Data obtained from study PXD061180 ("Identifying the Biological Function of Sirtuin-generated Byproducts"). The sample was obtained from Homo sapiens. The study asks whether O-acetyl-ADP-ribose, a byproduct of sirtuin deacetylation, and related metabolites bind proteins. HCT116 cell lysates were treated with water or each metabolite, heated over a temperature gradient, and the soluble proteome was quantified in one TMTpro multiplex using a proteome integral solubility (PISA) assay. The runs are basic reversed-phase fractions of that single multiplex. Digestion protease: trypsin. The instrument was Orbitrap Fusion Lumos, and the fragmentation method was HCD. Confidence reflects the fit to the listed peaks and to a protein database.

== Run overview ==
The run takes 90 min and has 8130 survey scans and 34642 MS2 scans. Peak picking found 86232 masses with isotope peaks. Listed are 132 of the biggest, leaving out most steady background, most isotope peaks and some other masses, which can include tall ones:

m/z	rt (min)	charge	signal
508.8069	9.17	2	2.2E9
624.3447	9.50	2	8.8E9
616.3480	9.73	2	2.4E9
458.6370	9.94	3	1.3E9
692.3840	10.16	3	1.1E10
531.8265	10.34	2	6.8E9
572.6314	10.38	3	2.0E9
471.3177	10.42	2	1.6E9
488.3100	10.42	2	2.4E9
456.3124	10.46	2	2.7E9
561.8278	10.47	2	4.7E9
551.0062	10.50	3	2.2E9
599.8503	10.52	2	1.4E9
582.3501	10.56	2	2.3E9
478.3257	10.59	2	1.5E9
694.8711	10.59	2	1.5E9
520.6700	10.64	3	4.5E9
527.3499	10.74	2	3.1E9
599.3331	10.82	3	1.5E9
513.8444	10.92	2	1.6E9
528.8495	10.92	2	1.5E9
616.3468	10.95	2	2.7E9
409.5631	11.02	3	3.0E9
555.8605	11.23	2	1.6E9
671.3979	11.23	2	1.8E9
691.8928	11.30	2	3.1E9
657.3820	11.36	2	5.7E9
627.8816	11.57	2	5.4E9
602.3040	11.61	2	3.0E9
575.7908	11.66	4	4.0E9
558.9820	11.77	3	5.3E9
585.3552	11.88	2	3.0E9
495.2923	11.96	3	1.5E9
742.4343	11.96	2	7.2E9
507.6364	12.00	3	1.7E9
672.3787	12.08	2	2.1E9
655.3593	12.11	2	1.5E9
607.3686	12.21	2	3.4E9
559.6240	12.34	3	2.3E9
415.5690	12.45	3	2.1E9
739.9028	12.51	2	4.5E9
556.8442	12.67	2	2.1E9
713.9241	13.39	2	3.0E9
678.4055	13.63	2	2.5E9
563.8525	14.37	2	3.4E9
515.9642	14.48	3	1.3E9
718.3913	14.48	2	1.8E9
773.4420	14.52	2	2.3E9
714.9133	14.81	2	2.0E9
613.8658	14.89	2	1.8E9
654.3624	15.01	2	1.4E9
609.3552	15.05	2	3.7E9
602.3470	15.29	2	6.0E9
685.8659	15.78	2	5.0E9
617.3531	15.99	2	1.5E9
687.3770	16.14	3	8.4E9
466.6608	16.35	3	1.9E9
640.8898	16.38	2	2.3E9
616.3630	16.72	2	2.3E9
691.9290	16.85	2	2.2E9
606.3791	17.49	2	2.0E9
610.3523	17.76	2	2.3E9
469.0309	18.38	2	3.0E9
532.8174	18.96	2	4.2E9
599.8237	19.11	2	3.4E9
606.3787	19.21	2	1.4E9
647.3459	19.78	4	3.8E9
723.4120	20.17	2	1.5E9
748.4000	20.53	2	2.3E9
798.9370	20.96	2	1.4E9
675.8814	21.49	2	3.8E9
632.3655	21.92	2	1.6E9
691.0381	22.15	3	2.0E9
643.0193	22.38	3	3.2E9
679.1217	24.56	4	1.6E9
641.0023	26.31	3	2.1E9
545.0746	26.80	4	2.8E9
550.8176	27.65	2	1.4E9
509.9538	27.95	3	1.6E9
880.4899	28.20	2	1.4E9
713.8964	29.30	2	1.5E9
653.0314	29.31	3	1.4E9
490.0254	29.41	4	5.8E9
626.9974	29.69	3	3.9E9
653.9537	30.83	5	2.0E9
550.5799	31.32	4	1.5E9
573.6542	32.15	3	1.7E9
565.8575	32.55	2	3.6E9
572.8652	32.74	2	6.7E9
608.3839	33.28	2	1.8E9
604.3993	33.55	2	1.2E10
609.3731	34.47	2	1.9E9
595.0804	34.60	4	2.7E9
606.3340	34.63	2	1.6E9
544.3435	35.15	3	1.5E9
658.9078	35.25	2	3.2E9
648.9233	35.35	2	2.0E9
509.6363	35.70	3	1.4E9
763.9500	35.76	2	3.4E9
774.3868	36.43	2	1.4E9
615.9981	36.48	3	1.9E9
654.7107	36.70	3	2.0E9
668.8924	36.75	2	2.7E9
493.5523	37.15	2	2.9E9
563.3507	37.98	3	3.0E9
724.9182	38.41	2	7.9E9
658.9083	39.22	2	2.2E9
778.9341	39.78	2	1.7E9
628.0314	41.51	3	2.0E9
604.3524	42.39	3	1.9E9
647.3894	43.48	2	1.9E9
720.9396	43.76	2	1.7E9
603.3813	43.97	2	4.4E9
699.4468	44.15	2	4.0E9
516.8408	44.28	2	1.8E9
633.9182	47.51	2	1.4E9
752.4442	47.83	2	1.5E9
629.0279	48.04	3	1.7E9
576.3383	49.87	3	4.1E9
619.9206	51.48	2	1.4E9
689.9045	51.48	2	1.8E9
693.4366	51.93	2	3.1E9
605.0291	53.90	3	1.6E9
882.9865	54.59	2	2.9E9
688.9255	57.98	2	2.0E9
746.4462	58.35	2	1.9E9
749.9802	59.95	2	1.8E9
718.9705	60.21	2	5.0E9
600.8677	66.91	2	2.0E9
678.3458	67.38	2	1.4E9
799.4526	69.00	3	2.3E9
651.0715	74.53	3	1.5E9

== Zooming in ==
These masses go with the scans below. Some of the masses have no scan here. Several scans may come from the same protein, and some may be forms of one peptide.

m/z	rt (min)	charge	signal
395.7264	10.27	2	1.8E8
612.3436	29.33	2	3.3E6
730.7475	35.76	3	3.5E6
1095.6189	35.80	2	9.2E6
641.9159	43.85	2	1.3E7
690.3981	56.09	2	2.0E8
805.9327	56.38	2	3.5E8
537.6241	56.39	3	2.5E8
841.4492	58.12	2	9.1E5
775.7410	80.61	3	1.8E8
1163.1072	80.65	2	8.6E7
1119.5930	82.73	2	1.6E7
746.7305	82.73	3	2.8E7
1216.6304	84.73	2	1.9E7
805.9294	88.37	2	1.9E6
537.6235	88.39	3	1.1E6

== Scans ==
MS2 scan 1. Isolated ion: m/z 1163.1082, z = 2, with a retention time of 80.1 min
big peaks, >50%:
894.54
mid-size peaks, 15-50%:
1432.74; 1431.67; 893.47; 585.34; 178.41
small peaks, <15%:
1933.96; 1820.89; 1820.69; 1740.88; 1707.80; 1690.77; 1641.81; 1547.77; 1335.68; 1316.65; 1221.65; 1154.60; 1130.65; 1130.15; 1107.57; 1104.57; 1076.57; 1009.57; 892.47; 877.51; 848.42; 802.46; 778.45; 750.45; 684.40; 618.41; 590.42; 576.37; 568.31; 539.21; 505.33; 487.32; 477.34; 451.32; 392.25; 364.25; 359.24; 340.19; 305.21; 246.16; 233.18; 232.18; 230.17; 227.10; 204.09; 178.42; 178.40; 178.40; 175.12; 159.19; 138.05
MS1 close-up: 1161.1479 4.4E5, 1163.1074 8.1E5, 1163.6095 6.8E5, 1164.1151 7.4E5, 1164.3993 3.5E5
Peak labels: y1 (175.12); y2 (246.16); y3 (359.24); y5 (585.34); y6 (684.40); y8 (894.54); y9 (1009.57); y11 (1221.65); y12 (1335.68); y13 (1432.74); y14 (1547.77); y15 (1707.80); y16 (1820.89); y17 (1933.96); b1 (392.25); b2 (505.33); b3 (618.41); b4 (778.45); b5 (893.47); b7 (1104.57); b9 (1316.65); b10 (1431.67); b12 (1641.81); b13 (1740.88); y5-NH3 (568.31); y8-NH3 (877.51); y10-NH3 (1107.57); y15-NH3 (1690.77); b2-H2O (487.32); a1 (364.25); a2 (477.34); a3 (590.42); a4 (750.45); a7 (1076.57); precursor-NH3++ (1154.60); internal-PE (227.10); internal-PEI (340.19); internal-PNPDD (539.21); intact tag (305.21)
Possible peptides: {"[TMTpro]-SLLC[Carbamidomethyl]DPNPDDPLVPEIAR": 0.99}
From: Ubiquitin-conjugating enzyme E2 D3 (UBE2D3, P61077) (or a close relative)

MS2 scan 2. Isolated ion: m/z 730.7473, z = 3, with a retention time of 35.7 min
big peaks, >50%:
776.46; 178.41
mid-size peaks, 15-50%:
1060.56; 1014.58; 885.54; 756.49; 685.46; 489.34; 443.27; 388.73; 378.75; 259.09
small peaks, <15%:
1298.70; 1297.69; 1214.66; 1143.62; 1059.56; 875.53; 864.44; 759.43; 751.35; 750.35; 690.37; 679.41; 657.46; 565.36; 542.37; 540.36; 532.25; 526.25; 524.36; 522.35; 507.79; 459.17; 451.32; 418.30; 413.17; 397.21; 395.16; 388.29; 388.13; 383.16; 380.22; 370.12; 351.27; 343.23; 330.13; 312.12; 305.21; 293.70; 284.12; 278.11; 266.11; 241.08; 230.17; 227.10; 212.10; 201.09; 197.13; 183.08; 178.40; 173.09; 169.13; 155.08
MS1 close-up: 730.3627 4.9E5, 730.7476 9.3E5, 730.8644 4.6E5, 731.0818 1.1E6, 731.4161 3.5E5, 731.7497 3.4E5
Peak labels: y1 (451.32); y2 (565.36); y3 (679.41); y4 (776.46); y4++ (388.73); y5 (875.53); b1 (418.30); b2 (489.34); b4 (685.46); b5 (756.49); b6 (885.54); b7 (1014.58); b8 (1143.62); b9 (1214.66); y4-NH3 (759.43); y4-NH3++ (380.22); b10-H2O (1297.69); a4 (657.46); internal-AT-H2O (155.08); internal-PV-CO (169.13); internal-AT (173.09); internal-AE-H2O (183.08); internal-PV (197.13); internal-AE (201.09); internal-PN (212.10); internal-EE-H2O (241.08); internal-EE (259.09); internal-AEE-H2O (312.12); internal-AEE (330.13); internal-EEE-H2O (370.12); internal-EEE (388.13); internal-PVAE (397.21); internal-AEEE (459.17); internal-PVAEE (526.25); intact tag (305.21); b10-H2O isotope (1298.70)
Possible peptides: {"[TMTpro]-IAPVAEEEATVPNNK[TMTpro]": 0.99}
From: L-lactate dehydrogenase B chain (LDHB, P07195)

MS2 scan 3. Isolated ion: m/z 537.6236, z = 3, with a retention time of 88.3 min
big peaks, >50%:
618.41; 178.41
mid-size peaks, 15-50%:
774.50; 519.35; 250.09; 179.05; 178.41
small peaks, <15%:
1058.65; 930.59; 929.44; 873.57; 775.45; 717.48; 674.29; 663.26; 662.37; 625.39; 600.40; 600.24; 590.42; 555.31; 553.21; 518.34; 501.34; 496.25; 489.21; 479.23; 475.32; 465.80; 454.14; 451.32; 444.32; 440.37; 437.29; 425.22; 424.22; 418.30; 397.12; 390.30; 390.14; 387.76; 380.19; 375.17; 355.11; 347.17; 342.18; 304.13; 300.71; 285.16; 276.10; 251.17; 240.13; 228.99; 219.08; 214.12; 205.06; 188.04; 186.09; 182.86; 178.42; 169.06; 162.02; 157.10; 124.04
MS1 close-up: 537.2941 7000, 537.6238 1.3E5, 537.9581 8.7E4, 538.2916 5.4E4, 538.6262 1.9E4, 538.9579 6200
Peak labels: y1 (179.05); y2 (250.09); y3 (397.12); y4 (454.14); y5 (553.21); b1 (418.30); b2 (519.35); b3 (618.41); b4 (717.48); b5 (774.50); b6 (873.57); b7 (930.59); b8 (1058.65); y4-CH4SO (390.14); y5-CH4SO (489.21); y7-CH4SO (674.29); b2-H2O (501.34); b3-H2O (600.40); a1 (390.30); a3 (590.42); internal-VG (157.10); internal-GQ (186.09); internal-GM[Oxidation] (205.06); internal-GVG (214.12); internal-M[Oxidation]A (219.08); internal-GM[Oxidation]A (276.10); internal-VGQ (285.16); internal-VGM[Oxidation] (304.13); internal-GVGQ (342.18); internal-VGM[Oxidation]A (375.17)
Possible peptides: {"[TMTpro]-ITVVGVGQVGM[Oxidation]AC[Carbamidomethyl]": 0.99}
From: L-lactate dehydrogenase B chain (LDHB, P07195)

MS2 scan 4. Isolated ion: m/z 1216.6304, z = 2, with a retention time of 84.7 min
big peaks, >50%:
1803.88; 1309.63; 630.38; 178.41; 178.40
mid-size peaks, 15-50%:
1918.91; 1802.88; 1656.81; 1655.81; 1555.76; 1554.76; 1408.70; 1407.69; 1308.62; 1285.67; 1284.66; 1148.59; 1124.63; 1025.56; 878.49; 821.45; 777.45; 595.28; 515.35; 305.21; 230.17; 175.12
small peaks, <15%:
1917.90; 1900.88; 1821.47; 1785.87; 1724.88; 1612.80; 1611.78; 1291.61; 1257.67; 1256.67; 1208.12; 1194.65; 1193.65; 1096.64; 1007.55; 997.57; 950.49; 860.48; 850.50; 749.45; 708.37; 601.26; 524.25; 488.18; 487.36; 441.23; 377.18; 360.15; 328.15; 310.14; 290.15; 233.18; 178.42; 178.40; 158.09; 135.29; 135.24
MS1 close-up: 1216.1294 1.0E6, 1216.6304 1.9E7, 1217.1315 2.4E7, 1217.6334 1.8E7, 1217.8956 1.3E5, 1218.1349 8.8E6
Peak labels: y1 (175.12); y2 (290.15); y3 (377.18); y4 (524.25); y5 (595.28); y6 (708.37); y7 (821.45); y8 (950.49); y10 (1148.59); y11 (1308.62); y12 (1407.69); y13 (1554.76); y14 (1655.81); y15 (1802.88); y16 (1917.90); b2 (515.35); b3 (630.38); b4 (777.45); b5 (878.49); b6 (1025.56); b7 (1124.63); b8 (1284.66); b12 (1724.88); y1-NH3 (158.09); y3-NH3 (360.15); y11-NH3 (1291.61); y16-NH3 (1900.88); b5-H2O (860.48); b6-H2O (1007.55); a2 (487.36); a4 (749.45); a5 (850.50); a6 (997.57); a7 (1096.64); a8 (1256.67); precursor-NH3++ (1208.12); internal-PTE-H2O (310.14); internal-PTE (328.15); internal-PTEI (441.23); internal-C[Carbamidomethyl]PTE (488.18); intact tag (305.21); a8 isotope (1257.67); b8 isotope (1285.67); y11 isotope (1309.63); y12 isotope (1408.70)
Possible peptides: {"[TMTpro]-PLDFTFVC[Carbamidomethyl]PTEIIAFSDR": 0.99}
From: Peroxiredoxin-1 (PRDX1, Q06830)

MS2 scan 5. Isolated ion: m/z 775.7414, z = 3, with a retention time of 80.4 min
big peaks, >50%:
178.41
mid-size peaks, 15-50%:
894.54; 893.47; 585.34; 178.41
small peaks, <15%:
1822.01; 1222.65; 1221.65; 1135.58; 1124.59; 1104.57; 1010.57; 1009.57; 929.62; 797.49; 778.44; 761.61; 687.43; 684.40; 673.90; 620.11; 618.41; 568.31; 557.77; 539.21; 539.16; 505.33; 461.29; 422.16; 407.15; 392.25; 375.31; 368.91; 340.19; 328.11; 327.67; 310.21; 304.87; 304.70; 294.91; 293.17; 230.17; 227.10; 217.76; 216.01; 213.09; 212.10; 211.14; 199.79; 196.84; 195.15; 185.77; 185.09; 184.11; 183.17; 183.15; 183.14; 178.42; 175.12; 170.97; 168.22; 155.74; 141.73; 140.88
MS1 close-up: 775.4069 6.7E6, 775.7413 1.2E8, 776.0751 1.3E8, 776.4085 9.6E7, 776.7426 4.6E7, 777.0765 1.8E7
The same neutral mass as scan 1, at another charge and at about the same time. Shared peaks include that scan's b5, b7, y1, y5, y6, y8, y9 and y11.
Peak labels: y1 (175.12); y5 (585.34); y5++ (293.17); y6 (684.40); y7 (797.49); y8 (894.54); y9 (1009.57); y10 (1124.59); y11 (1221.65); b1 (392.25); b2 (505.33); b3 (618.41); b4 (778.44); b5 (893.47); b7 (1104.57); y5-NH3 (568.31); internal-PLV (310.21); internal-PDD (328.11); internal-PEI (340.19); internal-PNPDD (539.21); y9 isotope (1010.57); y11 isotope (1222.65)
Possible peptides: {"[TMTpro]-SLLC[Carbamidomethyl]DPNPDDPLVPEIAR": 0.99}
From: Ubiquitin-conjugating enzyme E2 D3 (UBE2D3, P61077) (or a close relative)

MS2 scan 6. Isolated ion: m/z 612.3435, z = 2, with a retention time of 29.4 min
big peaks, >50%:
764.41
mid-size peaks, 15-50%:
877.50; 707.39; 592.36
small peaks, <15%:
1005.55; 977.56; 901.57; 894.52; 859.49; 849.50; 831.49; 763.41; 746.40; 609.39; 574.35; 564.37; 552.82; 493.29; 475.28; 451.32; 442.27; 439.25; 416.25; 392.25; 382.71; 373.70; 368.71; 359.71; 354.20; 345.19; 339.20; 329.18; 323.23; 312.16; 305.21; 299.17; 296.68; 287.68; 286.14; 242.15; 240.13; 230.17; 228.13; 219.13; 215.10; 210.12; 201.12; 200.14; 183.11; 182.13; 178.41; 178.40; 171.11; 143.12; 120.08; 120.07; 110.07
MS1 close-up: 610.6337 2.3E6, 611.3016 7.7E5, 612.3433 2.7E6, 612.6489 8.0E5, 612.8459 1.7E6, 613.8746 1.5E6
Peak labels: none made
Possible peptides: not identified

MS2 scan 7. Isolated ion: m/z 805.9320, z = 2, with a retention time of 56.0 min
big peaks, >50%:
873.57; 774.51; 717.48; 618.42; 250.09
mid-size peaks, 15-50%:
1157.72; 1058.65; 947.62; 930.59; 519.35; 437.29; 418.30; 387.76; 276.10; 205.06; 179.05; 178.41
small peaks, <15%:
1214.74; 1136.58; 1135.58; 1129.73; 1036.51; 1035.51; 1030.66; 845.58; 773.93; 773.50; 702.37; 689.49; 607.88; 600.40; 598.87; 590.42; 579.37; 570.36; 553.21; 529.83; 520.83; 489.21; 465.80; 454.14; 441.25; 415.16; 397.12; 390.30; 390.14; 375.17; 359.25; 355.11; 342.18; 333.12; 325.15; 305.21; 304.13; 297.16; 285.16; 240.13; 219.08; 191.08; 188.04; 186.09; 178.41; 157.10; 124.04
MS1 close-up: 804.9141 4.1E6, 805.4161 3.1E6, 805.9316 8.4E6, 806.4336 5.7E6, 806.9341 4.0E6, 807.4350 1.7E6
The same neutral mass as scan 3, in a different charge state, but 32 min earlier. The peaks in common include that scan's b6, b7, b8, y1, y2, y3, y4 and y5.
Peak labels: y1 (179.05); y2 (250.09); y3 (397.12); y4 (454.14); y5 (553.21); b1 (418.30); b2 (519.35); b3 (618.42); b4 (717.48); b5 (774.51); b6 (873.57); b7 (930.59); b8 (1058.65); b9 (1157.72); b10 (1214.74); y3-CH4SO (333.12); y4-CH4SO (390.14); y5-CH4SO (489.21); b3-H2O (600.40); a1 (390.30); a3 (590.42); a4 (689.49); a6 (845.58); a8 (1030.66); a9 (1129.73); precursor-CH4SO++ (773.93); internal-VG (157.10); internal-GQ (186.09); internal-M[Oxidation]A-CO (191.08); internal-GM[Oxidation] (205.06); internal-M[Oxidation]A (219.08); internal-GM[Oxidation]A (276.10); internal-VGQ (285.16); internal-VGM[Oxidation] (304.13); internal-GVGQ (342.18); internal-VGM[Oxidation]A (375.17); intact tag (305.21)
Possible peptides: {"[TMTpro]-ITVVGVGQVGM[Oxidation]AC[Carbamidomethyl]": 0.99}
From: L-lactate dehydrogenase B chain (LDHB, P07195)

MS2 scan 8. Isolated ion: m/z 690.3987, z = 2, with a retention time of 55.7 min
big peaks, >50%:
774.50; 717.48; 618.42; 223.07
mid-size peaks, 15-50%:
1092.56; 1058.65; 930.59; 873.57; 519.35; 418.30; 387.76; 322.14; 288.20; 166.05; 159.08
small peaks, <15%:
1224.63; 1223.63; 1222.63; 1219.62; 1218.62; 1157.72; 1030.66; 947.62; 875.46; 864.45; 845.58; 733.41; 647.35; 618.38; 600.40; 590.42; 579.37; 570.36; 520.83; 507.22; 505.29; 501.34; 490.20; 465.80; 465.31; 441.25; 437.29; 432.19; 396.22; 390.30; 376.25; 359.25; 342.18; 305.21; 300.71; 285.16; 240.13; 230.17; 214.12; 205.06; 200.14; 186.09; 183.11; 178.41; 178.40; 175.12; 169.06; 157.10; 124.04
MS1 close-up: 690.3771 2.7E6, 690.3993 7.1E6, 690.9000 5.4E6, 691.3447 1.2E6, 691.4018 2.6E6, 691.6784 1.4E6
Compared with scan 3, this peptide measures about 231.07 Da lighter. The peaks in common include that scan's b1, b2, b3, b4, b5, b6, b7 and b8. Shifted by that mass: that scan's y3 to 166.05 (y1 here), y4 to 223.07 (y2 here), y5 to 322.14 (y3 here).
Peak labels: y1 (166.05); y2 (223.07); y3 (322.14); y5 (507.22); b1 (418.30); b2 (519.35); b3 (618.42); b4 (717.48); b5 (774.50); b6 (873.57); b7 (930.59); b8 (1058.65); b9 (1157.72); y2-CH4SO (159.08); y2-H2O (205.06); y4-H2O (432.19); y5-NH3 (490.20); b2-H2O (501.34); b3-H2O (600.40); a1 (390.30); a3 (590.42); a6 (845.58); a8 (1030.66); internal-VG (157.10); internal-GQ (186.09); internal-GVG (214.12); internal-VGQ (285.16); internal-GVGQ (342.18); intact tag (305.21)
Possible peptides: {"[TMTpro]-ITVVGVGQVGM[Oxidation]": 0.99}
From: L-lactate dehydrogenase B chain (LDHB, P07195)

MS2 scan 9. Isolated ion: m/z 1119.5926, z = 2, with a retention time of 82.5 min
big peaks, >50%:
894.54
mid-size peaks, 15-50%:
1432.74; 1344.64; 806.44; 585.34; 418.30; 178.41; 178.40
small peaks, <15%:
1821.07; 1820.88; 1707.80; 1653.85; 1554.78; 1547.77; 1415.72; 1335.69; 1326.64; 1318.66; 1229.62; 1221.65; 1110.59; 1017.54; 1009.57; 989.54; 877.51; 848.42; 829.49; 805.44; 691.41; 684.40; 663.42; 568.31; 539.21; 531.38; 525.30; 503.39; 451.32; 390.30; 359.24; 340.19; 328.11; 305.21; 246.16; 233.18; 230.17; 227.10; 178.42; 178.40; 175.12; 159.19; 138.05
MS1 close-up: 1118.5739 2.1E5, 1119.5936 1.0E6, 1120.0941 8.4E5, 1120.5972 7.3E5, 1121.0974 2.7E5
Compared with scan 1, the neutral mass is about 87.03 Da lighter. Shared peaks include that scan's y8, y9, y11, y12, y13, y14, y15 and y16. Moved by the same mass: that scan's b2 to 418.30 (b1 here), b3 to 531.38 (b2 here), b4 to 691.41 (b3 here), b5 to 806.44 (b4 here), b7 to 1017.54 (b6 here).
Peak labels: y1 (175.12); y2 (246.16); y3 (359.24); y5 (585.34); y6 (684.40); y8 (894.54); y9 (1009.57); y11 (1221.65); y12 (1335.69); y13 (1432.74); y14 (1547.77); y15 (1707.80); y16 (1820.88); b1 (418.30); b2 (531.38); b3 (691.41); b4 (806.44); b6 (1017.54); b8 (1229.62); b9 (1344.64); b11 (1554.78); b12 (1653.85); y5-NH3 (568.31); y8-NH3 (877.51); y12-NH3 (1318.66); y13-NH3 (1415.72); b9-H2O (1326.64); a1 (390.30); a2 (503.39); a3 (663.42); a6 (989.54); precursor-H2O++ (1110.59); internal-PE (227.10); internal-PDD (328.11); internal-PEI (340.19); internal-PNPDD (539.21); intact tag (305.21)
Possible peptides: {"[TMTpro]-LLC[Carbamidomethyl]DPNPDDPLVPEIAR": 0.99}
From: Ubiquitin-conjugating enzyme E2 D3 (UBE2D3, P61077) (or a close relative)

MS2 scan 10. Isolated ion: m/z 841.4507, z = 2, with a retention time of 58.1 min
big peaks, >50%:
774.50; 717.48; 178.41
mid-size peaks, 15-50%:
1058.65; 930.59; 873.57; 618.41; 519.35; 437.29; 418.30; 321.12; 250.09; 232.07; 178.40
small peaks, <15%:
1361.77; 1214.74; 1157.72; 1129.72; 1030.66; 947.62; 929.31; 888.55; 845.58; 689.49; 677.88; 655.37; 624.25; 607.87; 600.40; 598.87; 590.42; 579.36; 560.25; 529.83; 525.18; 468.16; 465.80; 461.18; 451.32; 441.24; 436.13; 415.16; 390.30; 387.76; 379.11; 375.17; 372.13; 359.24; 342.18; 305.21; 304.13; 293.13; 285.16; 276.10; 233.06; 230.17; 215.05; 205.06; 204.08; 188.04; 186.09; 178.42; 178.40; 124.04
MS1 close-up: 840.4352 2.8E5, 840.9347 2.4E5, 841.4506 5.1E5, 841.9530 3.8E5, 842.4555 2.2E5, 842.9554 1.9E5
Against scan 7, the neutral mass is about 71.04 Da heavier. The peaks in common include scan 7's b3, b4, b5, b6, b7, b8, b9 and b10. Shifted by that mass: scan 7's y1 to 250.09 (y2 here), y2 to 321.12 (y3 here), y3 to 468.16 (y4 here), y4 to 525.18 (y5 here), y5 to 624.25 (y6 here).
Peak labels: y2 (250.09); y3 (321.12); y4 (468.16); y5 (525.18); y6 (624.25); b1 (418.30); b2 (519.35); b3 (618.41); b4 (717.48); b5 (774.50); b6 (873.57); b7 (930.59); b8 (1058.65); b9 (1157.72); b10 (1214.74); b11 (1361.77); y2-H2O (232.07); y5-CH4SO (461.18); y6-CH4SO (560.25); b3-H2O (600.40); a1 (390.30); a3 (590.42); a4 (689.49); a6 (845.58); a8 (1030.66); a9 (1129.72); internal-GQ (186.09); internal-GM[Oxidation] (205.06); internal-GM[Oxidation]A (276.10); internal-VGQ (285.16); internal-VGM[Oxidation] (304.13); internal-GVGQ (342.18); internal-VGM[Oxidation]A (375.17); internal-M[Oxidation]AC[Carbamidomethyl] (379.11); internal-GM[Oxidation]AC[Carbamidomethyl] (436.13); intact tag (305.21)
Possible peptides: {"[TMTpro]-ITVVGVGQVGM[Oxidation]AC[Carbamidomethyl]A": 0.99}
From: L-lactate dehydrogenase B chain (LDHB, P07195)

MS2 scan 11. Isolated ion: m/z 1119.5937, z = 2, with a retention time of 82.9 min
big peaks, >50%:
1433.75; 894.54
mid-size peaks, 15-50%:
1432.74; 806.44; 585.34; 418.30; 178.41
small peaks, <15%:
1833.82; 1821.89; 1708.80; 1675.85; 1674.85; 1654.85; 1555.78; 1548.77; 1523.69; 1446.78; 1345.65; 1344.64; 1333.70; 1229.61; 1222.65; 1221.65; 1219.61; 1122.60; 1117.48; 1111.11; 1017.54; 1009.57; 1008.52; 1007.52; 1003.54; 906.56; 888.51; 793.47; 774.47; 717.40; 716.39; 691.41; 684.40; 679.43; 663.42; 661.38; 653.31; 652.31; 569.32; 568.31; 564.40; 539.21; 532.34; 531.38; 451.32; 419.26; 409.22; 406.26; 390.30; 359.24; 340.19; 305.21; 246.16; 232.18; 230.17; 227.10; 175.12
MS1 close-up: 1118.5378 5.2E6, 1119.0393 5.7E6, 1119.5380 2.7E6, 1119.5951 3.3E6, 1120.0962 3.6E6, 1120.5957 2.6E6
Same precursor as scan 9 and at about the same time. The peaks in common include scan 9's y2, y3, y5, y6, y8, y9, y11 and y13.
Peak labels: y1 (175.12); y2 (246.16); y3 (359.24); y5 (585.34); y6 (684.40); y8 (894.54); y9 (1009.57); y11 (1221.65); y13 (1432.74); b1 (418.30); b2 (531.38); b3 (691.41); b4 (806.44); b6 (1017.54); b8 (1229.61); b9 (1344.64); y5-NH3 (568.31); a1 (390.30); a3 (663.42); internal-PE (227.10); internal-PEI (340.19); internal-PNPDD (539.21); intact tag (305.21); y11 isotope (1222.65); b9 isotope (1345.65); y13 isotope (1433.75)
Possible peptides: {"[TMTpro]-LLC[Carbamidomethyl]DPNPDDPLVPEIAR": 0.99}
From: Ubiquitin-conjugating enzyme E2 D3 (UBE2D3, P61077) (or a close relative)

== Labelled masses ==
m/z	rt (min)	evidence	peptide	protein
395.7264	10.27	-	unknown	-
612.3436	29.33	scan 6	unknown	-
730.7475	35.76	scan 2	[TMTpro]-IAPVAEEEATVPNNK[TMTpro]	LDHB
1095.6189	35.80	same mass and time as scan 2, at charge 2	[TMTpro]-IAPVAEEEATVPNNK[TMTpro]	LDHB
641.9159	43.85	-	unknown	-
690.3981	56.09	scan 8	[TMTpro]-ITVVGVGQVGM[Oxidation]	LDHB
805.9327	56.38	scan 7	[TMTpro]-ITVVGVGQVGM[Oxidation]AC[Carbamidomethyl]	LDHB
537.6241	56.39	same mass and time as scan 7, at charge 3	[TMTpro]-ITVVGVGQVGM[Oxidation]AC[Carbamidomethyl]	LDHB
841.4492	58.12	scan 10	[TMTpro]-ITVVGVGQVGM[Oxidation]AC[Carbamidomethyl]A	LDHB
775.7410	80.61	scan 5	[TMTpro]-SLLC[Carbamidomethyl]DPNPDDPLVPEIAR	UBE2D3 (or a close relative)
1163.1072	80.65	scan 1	[TMTpro]-SLLC[Carbamidomethyl]DPNPDDPLVPEIAR	UBE2D3 (or a close relative)
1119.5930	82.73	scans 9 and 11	[TMTpro]-LLC[Carbamidomethyl]DPNPDDPLVPEIAR	UBE2D3 (or a close relative)
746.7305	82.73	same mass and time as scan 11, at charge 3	[TMTpro]-LLC[Carbamidomethyl]DPNPDDPLVPEIAR	UBE2D3 (or a close relative)
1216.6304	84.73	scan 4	[TMTpro]-PLDFTFVC[Carbamidomethyl]PTEIIAFSDR	PRDX1
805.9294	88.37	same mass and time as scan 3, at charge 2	[TMTpro]-ITVVGVGQVGM[Oxidation]AC[Carbamidomethyl]	LDHB
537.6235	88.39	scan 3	[TMTpro]-ITVVGVGQVGM[Oxidation]AC[Carbamidomethyl]	LDHB

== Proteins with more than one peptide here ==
- Scans 1, 5, 9 and 11: 2 peptides of Ubiquitin-conjugating enzyme E2 D3 (UBE2D3, P61077). These scans cover residues 108-125 of its 147 residues. Each could also come from a close relative.
- Scans 2, 3, 7, 8 and 10: 4 peptides of L-lactate dehydrogenase B chain (LDHB, P07195). These scans cover residues 9-37 of its 334 residues.